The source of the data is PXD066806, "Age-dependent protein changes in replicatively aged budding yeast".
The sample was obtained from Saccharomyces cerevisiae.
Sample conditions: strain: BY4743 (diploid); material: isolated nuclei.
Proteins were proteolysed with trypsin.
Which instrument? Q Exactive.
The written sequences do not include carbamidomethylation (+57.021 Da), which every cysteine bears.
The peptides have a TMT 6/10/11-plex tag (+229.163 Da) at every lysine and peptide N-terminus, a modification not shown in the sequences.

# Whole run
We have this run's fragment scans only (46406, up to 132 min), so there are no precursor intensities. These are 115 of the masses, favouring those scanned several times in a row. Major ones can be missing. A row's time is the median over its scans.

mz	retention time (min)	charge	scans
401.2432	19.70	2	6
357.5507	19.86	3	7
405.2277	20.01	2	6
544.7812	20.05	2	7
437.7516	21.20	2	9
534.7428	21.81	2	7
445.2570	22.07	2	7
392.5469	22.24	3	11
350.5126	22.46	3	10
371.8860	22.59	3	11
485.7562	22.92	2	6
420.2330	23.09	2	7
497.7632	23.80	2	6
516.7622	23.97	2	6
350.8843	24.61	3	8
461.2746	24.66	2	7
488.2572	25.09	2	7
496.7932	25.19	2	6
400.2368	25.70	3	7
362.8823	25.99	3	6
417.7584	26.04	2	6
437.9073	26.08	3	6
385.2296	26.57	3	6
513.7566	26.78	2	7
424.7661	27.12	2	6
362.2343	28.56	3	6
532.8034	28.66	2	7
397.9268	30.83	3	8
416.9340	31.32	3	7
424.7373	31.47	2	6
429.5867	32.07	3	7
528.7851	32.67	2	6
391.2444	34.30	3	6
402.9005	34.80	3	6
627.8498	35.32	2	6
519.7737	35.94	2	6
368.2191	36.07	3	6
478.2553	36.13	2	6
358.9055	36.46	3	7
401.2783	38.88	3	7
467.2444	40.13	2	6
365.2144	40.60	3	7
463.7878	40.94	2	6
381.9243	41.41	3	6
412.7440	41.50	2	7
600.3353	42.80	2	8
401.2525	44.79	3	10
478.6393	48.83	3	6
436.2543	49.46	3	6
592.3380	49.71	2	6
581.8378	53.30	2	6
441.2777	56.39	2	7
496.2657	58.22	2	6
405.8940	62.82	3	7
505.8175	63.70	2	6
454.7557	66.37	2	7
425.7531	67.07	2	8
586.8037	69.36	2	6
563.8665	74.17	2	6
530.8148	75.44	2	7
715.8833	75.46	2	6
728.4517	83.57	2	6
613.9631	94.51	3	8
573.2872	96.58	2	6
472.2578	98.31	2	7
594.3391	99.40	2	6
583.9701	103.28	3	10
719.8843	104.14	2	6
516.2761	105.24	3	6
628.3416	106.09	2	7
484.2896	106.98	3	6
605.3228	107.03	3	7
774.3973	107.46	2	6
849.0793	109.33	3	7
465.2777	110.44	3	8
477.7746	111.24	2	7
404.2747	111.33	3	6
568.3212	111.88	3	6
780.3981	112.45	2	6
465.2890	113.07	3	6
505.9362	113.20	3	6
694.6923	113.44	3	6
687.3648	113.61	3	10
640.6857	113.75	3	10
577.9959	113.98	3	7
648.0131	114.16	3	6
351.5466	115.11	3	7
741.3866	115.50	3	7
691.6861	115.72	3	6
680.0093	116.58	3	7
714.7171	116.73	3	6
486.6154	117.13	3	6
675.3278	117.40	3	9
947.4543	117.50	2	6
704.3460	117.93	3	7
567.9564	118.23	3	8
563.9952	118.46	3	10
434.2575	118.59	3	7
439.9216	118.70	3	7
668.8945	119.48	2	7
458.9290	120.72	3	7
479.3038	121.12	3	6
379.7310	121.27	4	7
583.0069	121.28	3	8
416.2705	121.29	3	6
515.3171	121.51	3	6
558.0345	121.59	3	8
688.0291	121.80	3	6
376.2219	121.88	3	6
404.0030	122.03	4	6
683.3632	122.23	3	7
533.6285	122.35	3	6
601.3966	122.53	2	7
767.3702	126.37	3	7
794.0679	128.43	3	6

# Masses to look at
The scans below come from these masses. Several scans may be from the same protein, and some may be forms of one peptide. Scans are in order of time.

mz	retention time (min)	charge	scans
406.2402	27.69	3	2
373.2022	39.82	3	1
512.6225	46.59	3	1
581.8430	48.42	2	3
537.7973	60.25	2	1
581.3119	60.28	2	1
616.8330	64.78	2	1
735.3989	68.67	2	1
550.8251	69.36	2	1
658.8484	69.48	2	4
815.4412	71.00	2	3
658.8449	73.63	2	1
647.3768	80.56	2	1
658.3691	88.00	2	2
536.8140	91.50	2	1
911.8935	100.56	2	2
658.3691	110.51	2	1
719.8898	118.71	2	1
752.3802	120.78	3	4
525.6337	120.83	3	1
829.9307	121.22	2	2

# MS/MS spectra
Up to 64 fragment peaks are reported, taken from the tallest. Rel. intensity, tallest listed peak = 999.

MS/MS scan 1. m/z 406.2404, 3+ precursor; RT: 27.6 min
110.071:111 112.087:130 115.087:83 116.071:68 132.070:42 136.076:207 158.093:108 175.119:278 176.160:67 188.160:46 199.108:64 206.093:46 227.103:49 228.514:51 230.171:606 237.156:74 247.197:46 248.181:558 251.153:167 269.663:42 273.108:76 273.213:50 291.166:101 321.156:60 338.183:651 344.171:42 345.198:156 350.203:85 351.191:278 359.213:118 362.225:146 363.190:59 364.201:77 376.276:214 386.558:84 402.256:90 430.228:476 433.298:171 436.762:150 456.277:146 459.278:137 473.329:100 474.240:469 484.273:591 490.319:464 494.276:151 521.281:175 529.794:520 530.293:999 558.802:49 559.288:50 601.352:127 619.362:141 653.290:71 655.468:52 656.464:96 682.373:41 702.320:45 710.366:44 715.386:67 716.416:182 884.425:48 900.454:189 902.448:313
Ions assigned: [(376.276, "y1"), (433.298, "y2"), (490.319, "y3"), (619.362, "y4"), (716.416, "y5"), (436.762, "y6^2"), (345.198, "b1"), (251.153, "b2^2"), (364.201, "b4^2"), (601.352, "y4-H2O"), (484.273, "b2-NH3"), (291.166, "b3-NH3^2"), (710.366, "b4-NH3"), (112.087, "R-NH3 immonium"), (230.171, "cleaved tag")]
Match: DRPEGGK 99%
From: Glycogen phosphorylase (GPH1, P06738)

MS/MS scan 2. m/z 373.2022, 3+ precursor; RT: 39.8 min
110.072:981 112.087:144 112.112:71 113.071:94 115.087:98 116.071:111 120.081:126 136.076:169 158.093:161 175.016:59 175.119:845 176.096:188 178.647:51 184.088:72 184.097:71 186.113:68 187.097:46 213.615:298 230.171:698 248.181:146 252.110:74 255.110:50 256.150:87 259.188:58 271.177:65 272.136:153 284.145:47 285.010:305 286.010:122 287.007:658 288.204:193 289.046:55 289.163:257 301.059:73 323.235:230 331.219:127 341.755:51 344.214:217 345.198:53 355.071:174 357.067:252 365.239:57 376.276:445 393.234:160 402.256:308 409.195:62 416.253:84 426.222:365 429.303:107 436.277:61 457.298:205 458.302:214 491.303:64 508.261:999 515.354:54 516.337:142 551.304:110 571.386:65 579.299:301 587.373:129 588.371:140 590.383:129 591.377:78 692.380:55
Ions assigned: [(175.119, "y1"), (289.163, "y2"), (426.222, "y3"), (213.615, "y3^2"), (393.234, "b1"), (508.261, "b2"), (579.299, "b3"), (692.380, "b4"), (158.093, "y1-NH3"), (272.136, "y2-NH3"), (409.195, "y3-NH3"), (365.239, "a1"), (551.304, "a3"), (252.110, "internal-HN"), (110.072, "H immonium"), (112.087, "R-NH3 immonium"), (136.076, "Y immonium"), (230.171, "cleaved tag")]
Match: YDALHNR 99%
From: Inositol hexakisphosphate and diphosphoinositol-pentakisphosphate kinase (VIP1, Q06685)

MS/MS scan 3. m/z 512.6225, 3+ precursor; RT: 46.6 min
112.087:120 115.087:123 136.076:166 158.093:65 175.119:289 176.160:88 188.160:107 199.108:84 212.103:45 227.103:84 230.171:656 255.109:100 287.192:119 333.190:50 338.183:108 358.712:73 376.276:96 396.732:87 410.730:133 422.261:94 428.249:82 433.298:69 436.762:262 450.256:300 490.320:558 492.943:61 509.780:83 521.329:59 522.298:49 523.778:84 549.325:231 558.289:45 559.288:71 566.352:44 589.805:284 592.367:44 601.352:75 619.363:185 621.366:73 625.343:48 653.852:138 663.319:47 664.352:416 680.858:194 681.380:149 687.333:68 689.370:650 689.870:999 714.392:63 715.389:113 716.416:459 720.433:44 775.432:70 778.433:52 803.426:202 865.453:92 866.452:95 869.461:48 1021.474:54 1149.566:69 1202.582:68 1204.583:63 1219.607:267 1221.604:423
Relative to scan 1, this peptide measures about 319.15 Da heavier. The peaks in common include scan 1's y1, y2, y3, y4, y5 and y6^2. Shifted by that mass, divided by the ion's charge: scan 1's b1 to 664.352 (b4 here), b2^2 to 410.730 (b5^2 here), b4^2 to 523.778 (b7^2 here).
Ions assigned: [(376.276, "y1"), (433.298, "y2"), (490.320, "y3"), (619.363, "y4"), (716.416, "y5"), (358.712, "y5^2"), (436.762, "y6^2"), (625.343, "y9^2"), (287.192, "b1"), (450.256, "b2"), (549.325, "b3"), (664.352, "b4"), (410.730, "b5^2"), (523.778, "b7^2"), (601.352, "y4-H2O"), (428.249, "y6-NH3^2"), (803.426, "b5-NH3"), (422.261, "a2"), (521.329, "a3"), (112.087, "R-NH3 immonium"), (136.076, "Y immonium"), (230.171, "cleaved tag")]
Match: GYVDRPEGGK 99%
From: Glycogen phosphorylase (GPH1, P06738)

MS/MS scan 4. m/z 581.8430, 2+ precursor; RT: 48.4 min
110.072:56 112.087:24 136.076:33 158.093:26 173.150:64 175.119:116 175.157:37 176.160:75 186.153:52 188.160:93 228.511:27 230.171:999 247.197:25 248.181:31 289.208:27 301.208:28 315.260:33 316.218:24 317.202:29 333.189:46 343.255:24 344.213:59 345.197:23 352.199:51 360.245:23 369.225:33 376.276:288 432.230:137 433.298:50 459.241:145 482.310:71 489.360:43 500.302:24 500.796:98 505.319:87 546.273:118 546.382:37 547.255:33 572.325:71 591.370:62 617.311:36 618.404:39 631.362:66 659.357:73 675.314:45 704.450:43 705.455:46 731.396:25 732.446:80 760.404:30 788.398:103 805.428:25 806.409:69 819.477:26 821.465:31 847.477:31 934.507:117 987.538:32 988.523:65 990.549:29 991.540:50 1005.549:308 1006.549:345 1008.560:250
Ions assigned: [(376.276, "y1"), (433.298, "y2"), (591.370, "y4"), (704.450, "y5"), (819.477, "y6"), (344.213, "b1"), (459.241, "b2"), (572.325, "b3"), (316.218, "a1"), (230.171, "cleaved tag")]
Match: NDIGTGK 65% / anything else 35%
From: Adenosine kinase (ADO1, P47143), if the peptide is right

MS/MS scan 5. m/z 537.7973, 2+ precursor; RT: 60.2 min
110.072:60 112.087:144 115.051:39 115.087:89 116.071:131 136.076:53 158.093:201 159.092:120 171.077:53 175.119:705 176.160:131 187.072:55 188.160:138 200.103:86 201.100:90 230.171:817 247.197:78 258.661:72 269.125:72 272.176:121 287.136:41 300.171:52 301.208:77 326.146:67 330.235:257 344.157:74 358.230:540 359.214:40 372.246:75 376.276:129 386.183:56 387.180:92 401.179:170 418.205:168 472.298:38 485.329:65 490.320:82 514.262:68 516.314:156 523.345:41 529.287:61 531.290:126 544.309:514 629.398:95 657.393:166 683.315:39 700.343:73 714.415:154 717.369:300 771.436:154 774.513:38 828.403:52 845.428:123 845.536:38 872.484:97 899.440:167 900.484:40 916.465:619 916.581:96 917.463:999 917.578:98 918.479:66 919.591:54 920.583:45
Ions assigned: [(175.119, "y1"), (418.205, "y4"), (531.290, "y5"), (717.369, "y6"), (358.230, "b1"), (544.309, "b2"), (657.393, "b3"), (714.415, "b4"), (771.436, "b5"), (900.484, "b6"), (158.093, "y1-NH3"), (287.136, "y2-NH3"), (344.157, "y3-NH3"), (401.179, "y4-NH3"), (514.262, "y5-NH3"), (700.343, "y6-NH3"), (330.235, "a1"), (516.314, "a2"), (629.398, "a3"), (872.484, "a6"), (529.287, "p-NH3^2"), (115.051, "internal-GG"), (187.072, "internal-GE"), (272.176, "internal-WI-CO"), (300.171, "internal-WI"), (112.087, "R-NH3 immonium"), (159.092, "W immonium"), (230.171, "cleaved tag")]
Match: QWIGGER 99%
From: Glycogen phosphorylase (GPH1, P06738)

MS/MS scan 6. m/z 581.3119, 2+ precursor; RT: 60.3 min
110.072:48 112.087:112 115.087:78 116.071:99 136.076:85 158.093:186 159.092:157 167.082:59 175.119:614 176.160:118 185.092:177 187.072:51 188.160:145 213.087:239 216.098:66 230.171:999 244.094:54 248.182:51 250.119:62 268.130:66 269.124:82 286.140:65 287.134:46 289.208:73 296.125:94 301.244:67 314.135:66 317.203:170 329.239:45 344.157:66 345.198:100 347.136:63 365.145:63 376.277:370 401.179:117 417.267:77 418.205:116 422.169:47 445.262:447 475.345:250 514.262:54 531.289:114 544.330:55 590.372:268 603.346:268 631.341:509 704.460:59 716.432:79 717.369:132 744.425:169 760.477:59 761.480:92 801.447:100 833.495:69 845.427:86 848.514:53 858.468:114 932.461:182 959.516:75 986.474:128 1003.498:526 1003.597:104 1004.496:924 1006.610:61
Compared with scan 5, this peptide measures about 87.03 Da heavier. The peaks in common include that scan's y1, y4, y5 and y6. Shifted by that mass: that scan's b1 to 445.262 (b2 here), b2 to 631.341 (b3 here), b3 to 744.425 (b4 here), b4 to 801.447 (b5 here), b5 to 858.468 (b6 here).
Ions assigned: [(175.119, "y1"), (418.205, "y4"), (531.289, "y5"), (717.369, "y6"), (845.427, "y7"), (317.203, "b1"), (445.262, "b2"), (631.341, "b3"), (744.425, "b4"), (801.447, "b5"), (858.468, "b6"), (158.093, "y1-NH3"), (287.134, "y2-NH3"), (344.157, "y3-NH3"), (401.179, "y4-NH3"), (514.262, "y5-NH3"), (289.208, "a1"), (417.267, "a2"), (603.346, "a3"), (716.432, "a4"), (244.094, "internal-GGE"), (112.087, "R-NH3 immonium"), (159.092, "W immonium"), (230.171, "cleaved tag")]
Match: SQWIGGER 99%
From: Glycogen phosphorylase (GPH1, P06738)

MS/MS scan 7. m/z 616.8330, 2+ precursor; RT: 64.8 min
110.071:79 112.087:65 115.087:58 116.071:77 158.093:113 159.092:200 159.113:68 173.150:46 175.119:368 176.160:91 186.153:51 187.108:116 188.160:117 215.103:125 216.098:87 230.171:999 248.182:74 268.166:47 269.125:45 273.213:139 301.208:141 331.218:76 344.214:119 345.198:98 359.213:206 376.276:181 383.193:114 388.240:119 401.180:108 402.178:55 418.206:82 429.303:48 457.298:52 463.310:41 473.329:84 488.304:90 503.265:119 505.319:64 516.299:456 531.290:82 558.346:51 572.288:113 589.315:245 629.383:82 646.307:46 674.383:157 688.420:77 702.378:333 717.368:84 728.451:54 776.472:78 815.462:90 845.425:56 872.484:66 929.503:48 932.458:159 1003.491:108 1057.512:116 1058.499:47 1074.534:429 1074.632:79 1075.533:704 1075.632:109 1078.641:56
Relative to scan 6, this peptide measures about 71.04 Da heavier. Shared peaks include scan 6's y1, y4, y5, y6 and y7. Moved by the same mass: that scan's b1 to 388.240 (b2 here), b2 to 516.299 (b3 here), b3 to 702.378 (b4 here), b4 to 815.462 (b5 here), b5 to 872.484 (b6 here).
Ions assigned: [(175.119, "y1"), (418.206, "y4"), (531.290, "y5"), (717.368, "y6"), (845.425, "y7"), (932.458, "y8"), (301.208, "b1"), (388.240, "b2"), (516.299, "b3"), (702.378, "b4"), (815.462, "b5"), (872.484, "b6"), (929.503, "b7"), (158.093, "y1-NH3"), (401.180, "y4-NH3"), (273.213, "a1"), (488.304, "a3"), (674.383, "a4"), (402.178, "internal-SQW"), (112.087, "R-NH3 immonium"), (159.092, "W immonium"), (230.171, "cleaved tag")]
Match: ASQWIGGER 99%
From: Glycogen phosphorylase (GPH1, P06738)

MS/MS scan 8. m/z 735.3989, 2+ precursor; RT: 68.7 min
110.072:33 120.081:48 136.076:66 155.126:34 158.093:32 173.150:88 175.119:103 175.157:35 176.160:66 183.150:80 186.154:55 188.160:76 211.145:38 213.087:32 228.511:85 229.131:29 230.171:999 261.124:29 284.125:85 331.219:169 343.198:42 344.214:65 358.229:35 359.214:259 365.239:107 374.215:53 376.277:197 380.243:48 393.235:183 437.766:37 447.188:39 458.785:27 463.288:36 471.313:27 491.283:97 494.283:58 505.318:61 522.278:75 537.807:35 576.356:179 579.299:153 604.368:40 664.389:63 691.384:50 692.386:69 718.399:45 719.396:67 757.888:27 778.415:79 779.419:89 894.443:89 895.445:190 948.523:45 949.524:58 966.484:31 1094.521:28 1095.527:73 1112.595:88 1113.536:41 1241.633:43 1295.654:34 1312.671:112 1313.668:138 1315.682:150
Ions assigned: [(376.277, "y1"), (505.318, "y2"), (576.356, "y3"), (691.384, "y4"), (778.415, "y5"), (948.523, "y7"), (359.214, "b1"), (522.278, "b2"), (579.299, "b3"), (692.386, "b4"), (779.419, "b5"), (894.443, "b6"), (1094.521, "b8"), (331.219, "a1"), (494.283, "a2"), (664.389, "a4"), (136.076, "Y immonium"), (230.171, "cleaved tag")]
Match: EYGISDAEK 99%
From: Inositol hexakisphosphate and diphosphoinositol-pentakisphosphate kinase (VIP1, Q06685)

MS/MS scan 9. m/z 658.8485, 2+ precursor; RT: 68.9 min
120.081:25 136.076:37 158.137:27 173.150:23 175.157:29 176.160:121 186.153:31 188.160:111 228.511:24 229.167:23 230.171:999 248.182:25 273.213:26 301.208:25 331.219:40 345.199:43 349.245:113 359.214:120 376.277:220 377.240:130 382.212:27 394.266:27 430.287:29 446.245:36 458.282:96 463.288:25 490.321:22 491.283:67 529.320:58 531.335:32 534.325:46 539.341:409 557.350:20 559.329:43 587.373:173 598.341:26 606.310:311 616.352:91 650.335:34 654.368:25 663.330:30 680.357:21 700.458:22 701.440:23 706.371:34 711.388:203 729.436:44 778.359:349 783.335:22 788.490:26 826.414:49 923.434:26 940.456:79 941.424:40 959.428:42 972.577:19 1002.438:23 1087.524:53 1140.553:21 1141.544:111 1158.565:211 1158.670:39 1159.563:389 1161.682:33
Ions assigned: [(376.277, "y1"), (539.341, "y2"), (654.368, "y3"), (711.388, "y4"), (826.414, "y5"), (940.456, "y6"), (377.240, "b1"), (491.283, "b2"), (606.310, "b3"), (663.330, "b4"), (778.359, "b5"), (941.424, "b6"), (923.434, "y6-NH3"), (349.245, "a1"), (463.288, "a2"), (650.335, "p-NH3^2"), (120.081, "F immonium"), (136.076, "Y immonium"), (230.171, "cleaved tag")]
Match: FNN[+0.9840]GDYK 99%
From: Glycogen phosphorylase (GPH1, P06738)

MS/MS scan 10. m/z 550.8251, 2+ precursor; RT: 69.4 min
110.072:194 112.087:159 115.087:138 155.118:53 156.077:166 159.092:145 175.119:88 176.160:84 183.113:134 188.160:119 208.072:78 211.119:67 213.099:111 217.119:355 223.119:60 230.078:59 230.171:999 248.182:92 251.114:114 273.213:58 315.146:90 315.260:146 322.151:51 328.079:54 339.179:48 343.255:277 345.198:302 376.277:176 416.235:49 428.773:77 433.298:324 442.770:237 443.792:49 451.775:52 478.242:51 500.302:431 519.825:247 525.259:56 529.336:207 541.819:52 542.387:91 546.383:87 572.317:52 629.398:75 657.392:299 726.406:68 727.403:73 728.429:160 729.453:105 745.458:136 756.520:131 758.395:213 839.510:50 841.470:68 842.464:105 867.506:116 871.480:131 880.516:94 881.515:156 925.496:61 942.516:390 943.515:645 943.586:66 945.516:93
Ions assigned: [(217.119, "y2"), (572.317, "y5"), (758.395, "y6"), (343.255, "b1"), (529.336, "b2"), (657.392, "b3"), (728.429, "b4"), (442.770, "b5^2"), (867.506, "b5-NH3"), (315.260, "a1"), (629.398, "a3"), (541.819, "p-H2O^2"), (112.087, "R-NH3 immonium"), (159.092, "W immonium"), (230.171, "cleaved tag")]
Match: LWQARPT 95%
From: Glycogen phosphorylase (GPH1, P06738)

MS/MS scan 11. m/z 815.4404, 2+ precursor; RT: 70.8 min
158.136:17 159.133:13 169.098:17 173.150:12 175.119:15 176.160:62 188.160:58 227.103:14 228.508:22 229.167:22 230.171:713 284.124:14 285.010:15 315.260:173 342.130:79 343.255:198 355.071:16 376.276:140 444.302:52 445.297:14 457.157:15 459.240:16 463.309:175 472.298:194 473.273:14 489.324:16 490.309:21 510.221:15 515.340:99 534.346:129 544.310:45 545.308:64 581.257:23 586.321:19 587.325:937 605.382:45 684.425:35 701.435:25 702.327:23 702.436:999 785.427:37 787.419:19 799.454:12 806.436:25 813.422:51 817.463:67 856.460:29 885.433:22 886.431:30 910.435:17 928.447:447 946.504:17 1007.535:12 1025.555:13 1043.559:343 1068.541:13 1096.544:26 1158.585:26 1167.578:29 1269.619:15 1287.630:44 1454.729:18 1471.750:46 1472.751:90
Ions assigned: [(376.276, "y1"), (463.309, "y2"), (534.346, "y3"), (605.382, "y4"), (702.436, "y5"), (817.463, "y6"), (946.504, "y7"), (1043.559, "y8"), (1158.585, "y9"), (1287.630, "y10"), (343.255, "b1"), (472.298, "b2"), (587.325, "b3"), (813.422, "b5"), (928.447, "b6"), (1096.544, "b8"), (1167.578, "b9"), (445.297, "y2-H2O"), (684.425, "y5-H2O"), (799.454, "y6-H2O"), (1025.555, "y8-H2O"), (1269.619, "y10-H2O"), (910.435, "b6-H2O"), (315.260, "a1"), (444.302, "a2"), (785.427, "a5"), (1068.541, "a8"), (806.436, "p-H2O^2"), (169.098, "internal-PA"), (227.103, "internal-PE"), (284.124, "internal-DPA"), (342.130, "internal-EDP"), (457.157, "internal-DPED"), (510.221, "internal-PEDPA"), (581.257, "internal-PEDPAA"), (230.171, "cleaved tag")]
Match: IEDPEDPAASK 99%
From: Glycogen phosphorylase (GPH1, P06738)

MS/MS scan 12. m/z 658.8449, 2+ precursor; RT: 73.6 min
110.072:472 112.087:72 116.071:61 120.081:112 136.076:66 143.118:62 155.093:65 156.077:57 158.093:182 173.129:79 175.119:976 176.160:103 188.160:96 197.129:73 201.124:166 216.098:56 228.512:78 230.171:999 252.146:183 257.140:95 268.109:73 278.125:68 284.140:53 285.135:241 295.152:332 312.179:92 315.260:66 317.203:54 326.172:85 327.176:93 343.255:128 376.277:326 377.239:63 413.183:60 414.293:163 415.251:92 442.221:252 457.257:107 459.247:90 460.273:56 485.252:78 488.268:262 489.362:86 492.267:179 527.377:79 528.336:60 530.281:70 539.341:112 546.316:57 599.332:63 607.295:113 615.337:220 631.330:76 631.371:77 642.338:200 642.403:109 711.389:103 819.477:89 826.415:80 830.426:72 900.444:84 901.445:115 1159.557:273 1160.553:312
Ions assigned: [(175.119, "y1"), (317.203, "b1"), (488.268, "b3"), (900.444, "b6"), (158.093, "y1-NH3"), (460.273, "a3"), (112.087, "R-NH3 immonium"), (230.171, "cleaved tag")]
Match: SGNPWEIER 98%
From: Glycogen phosphorylase (GPH1, P06738)

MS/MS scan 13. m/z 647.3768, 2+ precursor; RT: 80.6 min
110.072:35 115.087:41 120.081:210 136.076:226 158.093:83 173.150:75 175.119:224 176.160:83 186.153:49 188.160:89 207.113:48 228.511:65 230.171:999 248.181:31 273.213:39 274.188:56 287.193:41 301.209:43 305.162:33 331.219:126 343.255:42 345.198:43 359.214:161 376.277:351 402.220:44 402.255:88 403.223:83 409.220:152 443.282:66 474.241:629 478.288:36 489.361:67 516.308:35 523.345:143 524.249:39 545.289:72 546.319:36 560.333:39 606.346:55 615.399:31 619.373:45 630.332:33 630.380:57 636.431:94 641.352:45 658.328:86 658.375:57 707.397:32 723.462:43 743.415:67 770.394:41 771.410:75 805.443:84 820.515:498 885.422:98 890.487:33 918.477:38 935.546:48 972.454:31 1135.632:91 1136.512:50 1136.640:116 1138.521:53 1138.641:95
Ions assigned: [(376.277, "y1"), (523.345, "y2"), (636.431, "y3"), (723.462, "y4"), (820.515, "y5"), (935.546, "y6"), (359.214, "b1"), (474.241, "b2"), (658.328, "b4"), (771.410, "b5"), (918.477, "b6"), (331.219, "a1"), (630.332, "a4"), (743.415, "a5"), (890.487, "a6"), (120.081, "F immonium"), (230.171, "cleaved tag")]
Match: EDPSLFK 99%
From: Inositol hexakisphosphate and diphosphoinositol-pentakisphosphate kinase (VIP1, Q06685)

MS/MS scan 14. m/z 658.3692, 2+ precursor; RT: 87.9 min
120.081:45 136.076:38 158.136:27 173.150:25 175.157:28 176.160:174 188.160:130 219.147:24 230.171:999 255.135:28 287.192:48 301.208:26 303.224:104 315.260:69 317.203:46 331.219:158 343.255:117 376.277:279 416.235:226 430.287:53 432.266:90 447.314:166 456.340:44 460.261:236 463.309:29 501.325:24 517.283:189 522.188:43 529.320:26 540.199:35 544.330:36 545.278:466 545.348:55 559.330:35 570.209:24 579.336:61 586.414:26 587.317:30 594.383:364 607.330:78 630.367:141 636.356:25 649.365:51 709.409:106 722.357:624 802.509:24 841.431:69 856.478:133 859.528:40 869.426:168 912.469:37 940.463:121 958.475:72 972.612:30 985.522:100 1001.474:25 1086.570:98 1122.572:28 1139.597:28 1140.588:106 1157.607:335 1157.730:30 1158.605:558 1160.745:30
Ions assigned: [(376.277, "y1"), (447.314, "y2"), (594.383, "y3"), (709.409, "y4"), (856.478, "y5"), (985.522, "y6"), (331.219, "b1"), (460.261, "b2"), (607.330, "b3"), (722.357, "b4"), (869.426, "b5"), (940.463, "b6"), (430.287, "y2-NH3"), (303.224, "a1"), (432.266, "a2"), (579.336, "a3"), (841.431, "a5"), (912.469, "a6"), (649.365, "p-H2O^2"), (120.081, "F immonium"), (230.171, "cleaved tag")]
Match: TEFDFAK 99%
From: Glycogen phosphorylase (GPH1, P06738)

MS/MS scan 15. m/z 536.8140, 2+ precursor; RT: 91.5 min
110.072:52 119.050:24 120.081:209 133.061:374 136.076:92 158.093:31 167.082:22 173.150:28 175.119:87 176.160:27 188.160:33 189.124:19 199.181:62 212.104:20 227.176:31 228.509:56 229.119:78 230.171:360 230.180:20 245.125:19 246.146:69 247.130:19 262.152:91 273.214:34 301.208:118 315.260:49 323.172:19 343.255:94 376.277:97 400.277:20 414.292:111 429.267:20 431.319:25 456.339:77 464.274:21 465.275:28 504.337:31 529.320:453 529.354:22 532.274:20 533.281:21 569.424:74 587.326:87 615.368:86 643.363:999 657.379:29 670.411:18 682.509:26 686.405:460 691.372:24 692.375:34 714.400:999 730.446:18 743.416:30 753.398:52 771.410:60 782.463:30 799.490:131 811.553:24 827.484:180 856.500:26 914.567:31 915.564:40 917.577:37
Ions assigned: [(133.061, "y1"), (246.146, "y2"), (301.208, "b1"), (414.292, "b2"), (529.320, "b3"), (643.363, "b4"), (714.400, "b5"), (827.484, "b6"), (229.119, "y2-NH3"), (273.214, "a1"), (615.368, "a4"), (686.405, "a5"), (799.490, "a6"), (199.181, "internal-LI-CO"), (227.176, "internal-LI"), (230.171, "cleaved tag")]
Match: ALDNALIN 99%
From: Glycogen phosphorylase (GPH1, P06738)

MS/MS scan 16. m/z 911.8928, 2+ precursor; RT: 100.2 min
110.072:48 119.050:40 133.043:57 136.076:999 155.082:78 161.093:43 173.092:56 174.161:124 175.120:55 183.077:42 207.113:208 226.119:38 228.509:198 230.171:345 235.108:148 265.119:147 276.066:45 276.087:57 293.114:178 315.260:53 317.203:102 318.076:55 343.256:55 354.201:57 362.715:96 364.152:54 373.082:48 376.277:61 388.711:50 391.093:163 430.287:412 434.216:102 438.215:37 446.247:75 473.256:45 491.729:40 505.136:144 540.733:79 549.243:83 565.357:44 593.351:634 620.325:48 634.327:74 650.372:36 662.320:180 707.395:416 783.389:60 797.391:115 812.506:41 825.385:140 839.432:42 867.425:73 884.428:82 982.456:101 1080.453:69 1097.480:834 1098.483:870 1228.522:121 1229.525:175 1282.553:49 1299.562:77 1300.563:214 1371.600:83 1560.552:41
Ions assigned: [(161.093, "y2"), (317.203, "b1"), (430.287, "b2"), (593.351, "b3"), (707.395, "b4"), (867.425, "b5"), (982.456, "b6"), (1097.480, "b7"), (1228.522, "b8"), (1299.562, "b9"), (1080.453, "b7-NH3"), (565.357, "a3"), (839.432, "a5"), (207.113, "internal-AY-CO"), (235.108, "internal-AY"), (265.119, "internal-YE-CO"), (276.066, "internal-CD"), (293.114, "internal-YE"), (364.152, "internal-AYE"), (391.093, "internal-CDD"), (505.136, "internal-NCDD"), (133.043, "C(cam) immonium"), (136.076, "Y immonium"), (230.171, "cleaved tag"), (1098.483, "b7 isotope"), (1229.525, "b8 isotope")]
Match: SLYNCDDMAAYEAA 99%
From: Glycogen phosphorylase (GPH1, P06738)

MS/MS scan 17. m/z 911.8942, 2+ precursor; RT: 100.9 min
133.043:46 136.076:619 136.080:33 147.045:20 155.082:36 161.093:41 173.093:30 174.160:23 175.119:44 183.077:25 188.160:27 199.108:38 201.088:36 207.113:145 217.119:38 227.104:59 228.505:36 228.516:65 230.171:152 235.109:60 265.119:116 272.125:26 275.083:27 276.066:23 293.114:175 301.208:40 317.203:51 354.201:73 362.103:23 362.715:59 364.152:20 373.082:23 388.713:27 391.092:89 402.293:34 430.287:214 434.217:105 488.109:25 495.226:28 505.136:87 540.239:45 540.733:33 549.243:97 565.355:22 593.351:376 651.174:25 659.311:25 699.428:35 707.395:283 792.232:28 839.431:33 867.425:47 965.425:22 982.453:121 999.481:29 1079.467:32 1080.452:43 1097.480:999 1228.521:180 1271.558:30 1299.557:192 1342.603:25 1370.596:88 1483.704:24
The same precursor as scan 16. The peaks in common include scan 16's b3, b4, b5, b6, b7, b8, b9 and y2.
Ions assigned: [(161.093, "y2"), (317.203, "b1"), (430.287, "b2"), (593.351, "b3"), (707.395, "b4"), (867.425, "b5"), (982.453, "b6"), (1097.480, "b7"), (1228.521, "b8"), (1299.557, "b9"), (1370.596, "b10"), (272.125, "y3-H2O"), (965.425, "b6-NH3"), (1079.467, "b7-H2O"), (1080.452, "b7-NH3"), (402.293, "a2"), (565.355, "a3"), (839.431, "a5"), (1271.558, "a9"), (1342.603, "a10"), (173.093, "internal-EA-CO"), (183.077, "internal-EA-H2O"), (201.088, "internal-EA"), (207.113, "internal-AY-CO"), (235.109, "internal-AY"), (265.119, "internal-YE-CO"), (275.083, "internal-NC"), (276.066, "internal-CD"), (293.114, "internal-YE"), (362.103, "internal-DDM"), (364.152, "internal-AYE"), (391.092, "internal-CDD"), (505.136, "internal-NCDD"), (133.043, "C(cam) immonium"), (136.076, "Y immonium"), (230.171, "cleaved tag")]
Match: SLYNCDDMAAYEAA 99%
From: Glycogen phosphorylase (GPH1, P06738)

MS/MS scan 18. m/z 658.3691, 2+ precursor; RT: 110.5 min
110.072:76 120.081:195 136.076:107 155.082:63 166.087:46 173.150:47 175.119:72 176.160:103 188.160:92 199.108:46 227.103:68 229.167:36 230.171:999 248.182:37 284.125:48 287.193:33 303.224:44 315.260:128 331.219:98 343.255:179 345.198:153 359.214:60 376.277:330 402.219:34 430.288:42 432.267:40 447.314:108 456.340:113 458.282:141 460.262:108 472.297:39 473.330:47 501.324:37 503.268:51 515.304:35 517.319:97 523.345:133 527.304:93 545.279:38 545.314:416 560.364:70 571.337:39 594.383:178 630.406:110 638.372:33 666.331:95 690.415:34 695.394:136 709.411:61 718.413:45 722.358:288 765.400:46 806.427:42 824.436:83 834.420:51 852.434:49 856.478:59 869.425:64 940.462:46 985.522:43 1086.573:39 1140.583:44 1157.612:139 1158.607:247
Same precursor as scan 14, but 23 min later. Recurring here: scan 14's b5, b6, y1, y2, y3, y4, y5 and y6.
Ions assigned: [(376.277, "y1"), (447.314, "y2"), (594.383, "y3"), (709.411, "y4"), (856.478, "y5"), (985.522, "y6"), (331.219, "b1"), (460.262, "b2"), (722.358, "b4"), (869.425, "b5"), (940.462, "b6"), (430.288, "y2-NH3"), (303.224, "a1"), (432.267, "a2"), (120.081, "F immonium"), (230.171, "cleaved tag")]
Match: TEFDFAK 99%
From: Glycogen phosphorylase (GPH1, P06738)

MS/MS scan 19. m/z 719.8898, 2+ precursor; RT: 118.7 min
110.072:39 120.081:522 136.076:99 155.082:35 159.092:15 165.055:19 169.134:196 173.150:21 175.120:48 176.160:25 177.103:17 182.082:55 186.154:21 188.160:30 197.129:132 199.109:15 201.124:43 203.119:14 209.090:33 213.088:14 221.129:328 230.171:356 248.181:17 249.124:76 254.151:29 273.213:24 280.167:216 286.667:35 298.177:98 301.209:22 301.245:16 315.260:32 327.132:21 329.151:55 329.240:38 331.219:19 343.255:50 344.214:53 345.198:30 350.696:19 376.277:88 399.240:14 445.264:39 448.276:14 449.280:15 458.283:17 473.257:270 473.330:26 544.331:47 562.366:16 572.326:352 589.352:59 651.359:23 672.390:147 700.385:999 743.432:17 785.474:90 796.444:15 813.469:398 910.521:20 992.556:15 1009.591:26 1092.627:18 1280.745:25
Ions assigned: [(182.082, "y1"), (329.151, "y2"), (344.214, "b1"), (473.257, "b2"), (572.326, "b3"), (700.385, "b4"), (813.469, "b5"), (910.521, "b6"), (1009.591, "b7"), (796.444, "b5-NH3"), (992.556, "b7-NH3"), (1092.627, "b8-H2O"), (445.264, "a2"), (544.331, "a3"), (672.390, "a4"), (785.474, "a5"), (169.134, "internal-PV-CO"), (197.129, "internal-PV"), (201.124, "internal-VT"), (221.129, "internal-TF-CO"), (249.124, "internal-TF"), (280.167, "internal-PVT-H2O"), (298.177, "internal-PVT"), (120.081, "F immonium"), (136.076, "Y immonium"), (230.171, "cleaved tag")]
Match: NEVQIPVTFY 99%
From: Glycogen phosphorylase (GPH1, P06738)

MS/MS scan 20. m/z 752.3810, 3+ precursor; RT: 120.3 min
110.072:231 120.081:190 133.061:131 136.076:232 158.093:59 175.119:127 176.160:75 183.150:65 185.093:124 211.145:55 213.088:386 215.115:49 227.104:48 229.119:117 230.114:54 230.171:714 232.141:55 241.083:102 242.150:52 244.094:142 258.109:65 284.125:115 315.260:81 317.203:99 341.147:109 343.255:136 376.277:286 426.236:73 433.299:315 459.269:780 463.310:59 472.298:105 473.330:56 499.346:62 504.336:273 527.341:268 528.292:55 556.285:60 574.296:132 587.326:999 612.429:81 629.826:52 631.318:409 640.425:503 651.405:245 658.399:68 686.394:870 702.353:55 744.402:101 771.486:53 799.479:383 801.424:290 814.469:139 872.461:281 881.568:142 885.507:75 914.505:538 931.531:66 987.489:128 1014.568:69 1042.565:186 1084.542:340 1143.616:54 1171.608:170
Ions assigned: [(175.119, "y1"), (232.141, "y2"), (459.269, "y5"), (574.296, "y6"), (631.318, "y7"), (744.402, "y8"), (801.424, "y9"), (872.461, "y10"), (987.489, "y11"), (1084.542, "y12"), (343.255, "b1"), (472.298, "b2"), (587.326, "b3"), (686.394, "b4"), (799.479, "b5"), (914.505, "b6"), (1042.565, "b7"), (1171.608, "b8"), (158.093, "y1-NH3"), (215.115, "y2-NH3"), (315.260, "a1"), (658.399, "a4"), (771.486, "a5"), (1014.568, "a7"), (1143.616, "a8"), (185.093, "internal-PD-CO"), (213.088, "internal-PD"), (227.104, "internal-EP"), (229.119, "internal-LD"), (230.114, "internal-QE-CO"), (242.150, "internal-AGL"), (244.094, "internal-DQ"), (258.109, "internal-QE"), (284.125, "internal-PDA"), (341.147, "internal-PDAG"), (230.171, "cleaved tag")]
Match: LEDVLDQEPDAGLGN[+0.9840]GGLGR 99%
From: Glycogen phosphorylase (GPH1, P06738)

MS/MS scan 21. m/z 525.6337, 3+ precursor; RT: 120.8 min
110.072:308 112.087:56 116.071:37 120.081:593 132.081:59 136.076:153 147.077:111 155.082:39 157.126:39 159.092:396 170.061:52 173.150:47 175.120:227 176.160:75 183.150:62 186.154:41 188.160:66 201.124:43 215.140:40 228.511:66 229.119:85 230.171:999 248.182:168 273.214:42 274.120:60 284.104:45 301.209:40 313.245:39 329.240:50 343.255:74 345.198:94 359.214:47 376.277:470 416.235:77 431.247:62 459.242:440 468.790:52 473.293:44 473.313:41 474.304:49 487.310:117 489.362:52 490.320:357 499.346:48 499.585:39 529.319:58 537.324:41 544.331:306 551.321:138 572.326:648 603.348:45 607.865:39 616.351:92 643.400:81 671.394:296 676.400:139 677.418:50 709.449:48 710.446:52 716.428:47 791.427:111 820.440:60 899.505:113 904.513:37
Ions assigned: [(376.277, "y1"), (490.320, "y2"), (676.400, "y3"), (791.427, "y4"), (904.513, "y5"), (345.198, "b1"), (459.242, "b2"), (572.326, "b3"), (671.394, "b4"), (899.505, "b6"), (473.293, "y2-NH3"), (431.247, "a2"), (544.331, "a3"), (643.400, "a4"), (201.124, "internal-ID-CO"), (229.119, "internal-ID"), (159.092, "W immonium"), (230.171, "cleaved tag")]
Match: DNLVIDWNK 99%
From: Glycogen phosphorylase (GPH1, P06738)

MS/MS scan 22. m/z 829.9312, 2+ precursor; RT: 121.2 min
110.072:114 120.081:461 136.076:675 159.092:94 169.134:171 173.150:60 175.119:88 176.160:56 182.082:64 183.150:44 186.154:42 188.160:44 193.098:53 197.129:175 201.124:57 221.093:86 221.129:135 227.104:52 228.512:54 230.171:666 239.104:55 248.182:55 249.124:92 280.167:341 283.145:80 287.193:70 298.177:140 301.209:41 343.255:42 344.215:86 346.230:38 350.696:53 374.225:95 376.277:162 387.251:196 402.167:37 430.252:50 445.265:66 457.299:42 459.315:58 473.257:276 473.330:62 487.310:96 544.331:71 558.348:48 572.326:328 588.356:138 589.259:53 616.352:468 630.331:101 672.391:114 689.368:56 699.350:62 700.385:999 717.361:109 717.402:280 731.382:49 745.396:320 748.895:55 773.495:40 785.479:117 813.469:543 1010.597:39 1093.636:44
Relative to scan 19, the neutral mass is about 220.08 Da heavier. Shared peaks include that scan's b1, b2, b3, b4, b5 and y1.
Ions assigned: [(182.082, "y1"), (239.104, "y2"), (402.167, "y3"), (344.215, "b1"), (473.257, "b2"), (572.326, "b3"), (700.385, "b4"), (813.469, "b5"), (221.093, "y2-H2O"), (445.265, "a2"), (544.331, "a3"), (672.391, "a4"), (785.479, "a5"), (280.167, "internal-PVT-H2O"), (298.177, "internal-PVT"), (120.081, "F immonium"), (136.076, "Y immonium"), (230.171, "cleaved tag")]
Match: NEVQIPVTFYGY 99%
From: Glycogen phosphorylase (GPH1, P06738)

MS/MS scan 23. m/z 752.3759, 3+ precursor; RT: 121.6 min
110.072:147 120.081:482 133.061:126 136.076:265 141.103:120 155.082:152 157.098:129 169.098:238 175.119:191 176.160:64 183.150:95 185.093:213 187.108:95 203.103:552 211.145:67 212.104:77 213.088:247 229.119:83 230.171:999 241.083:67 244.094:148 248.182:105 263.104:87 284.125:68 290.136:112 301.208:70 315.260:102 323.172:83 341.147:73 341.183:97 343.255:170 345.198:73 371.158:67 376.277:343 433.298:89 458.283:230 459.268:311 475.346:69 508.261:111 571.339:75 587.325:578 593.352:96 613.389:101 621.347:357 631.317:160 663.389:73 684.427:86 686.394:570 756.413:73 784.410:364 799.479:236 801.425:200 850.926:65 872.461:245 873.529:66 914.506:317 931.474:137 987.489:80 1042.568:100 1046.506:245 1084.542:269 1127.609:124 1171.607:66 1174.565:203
Same precursor as scan 20. Recurring here: scan 20's b8, y1, y5, y7, y9, y10, y11 and y12.
Ions assigned: [(175.119, "y1"), (459.268, "y5"), (631.317, "y7"), (801.425, "y9"), (872.461, "y10"), (987.489, "y11"), (1084.542, "y12"), (343.255, "b1"), (587.325, "b3"), (686.394, "b4"), (799.479, "b5"), (914.506, "b6"), (1042.568, "b7"), (1171.607, "b8"), (315.260, "a1"), (244.094, "internal-DAG"), (284.125, "internal-PDA"), (341.147, "internal-PDAG"), (230.171, "cleaved tag")]
Match: LEDVLDQEPDAGLGN[+0.9840]GGLGR 85% / anything else 15%
From: Glycogen phosphorylase (GPH1, P06738)

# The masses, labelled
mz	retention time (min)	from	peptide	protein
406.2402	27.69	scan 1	DRPEGGK	GPH1
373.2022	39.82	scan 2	YDALHNR	VIP1
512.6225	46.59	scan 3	GYVDRPEGGK	GPH1
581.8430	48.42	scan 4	NDIGTGK (uncertain)	ADO1, if the peptide is right
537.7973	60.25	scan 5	QWIGGER	GPH1
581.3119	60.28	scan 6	SQWIGGER	GPH1
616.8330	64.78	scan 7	ASQWIGGER	GPH1
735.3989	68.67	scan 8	EYGISDAEK	VIP1
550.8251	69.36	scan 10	LWQARPT	GPH1
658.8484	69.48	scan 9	FNN[+0.9840]GDYK	GPH1
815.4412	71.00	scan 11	IEDPEDPAASK	GPH1
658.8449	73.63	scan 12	SGNPWEIER	GPH1
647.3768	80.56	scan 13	EDPSLFK	VIP1
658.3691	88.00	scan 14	TEFDFAK	GPH1
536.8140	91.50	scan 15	ALDNALIN	GPH1
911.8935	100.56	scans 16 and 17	SLYNCDDMAAYEAA	GPH1
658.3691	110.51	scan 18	TEFDFAK	GPH1
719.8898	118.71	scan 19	NEVQIPVTFY	GPH1
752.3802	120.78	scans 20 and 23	LEDVLDQEPDAGLGN[+0.9840]GGLGR	GPH1
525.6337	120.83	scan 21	DNLVIDWNK	GPH1
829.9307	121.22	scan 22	NEVQIPVTFYGY	GPH1

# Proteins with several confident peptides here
- Scans 1, 3, 5, 6, 7, 9, 10, 11, 12, 14, 15, 16, 17, 18, 19, 20, 21, 22 and 23: 16 peptides of Glycogen phosphorylase (GPH1, P06738). These scans cover residues 82-95, 101-109, 134-141, 144-154, 172-191, 238-266, 271-279 and 302-322 of its 902 residues.
- Scans 2, 8 and 13: 3 peptides of Inositol hexakisphosphate and diphosphoinositol-pentakisphosphate kinase (VIP1, Q06685). These scans cover residues 796-802, 832-838 and 946-954 of its 1146 residues.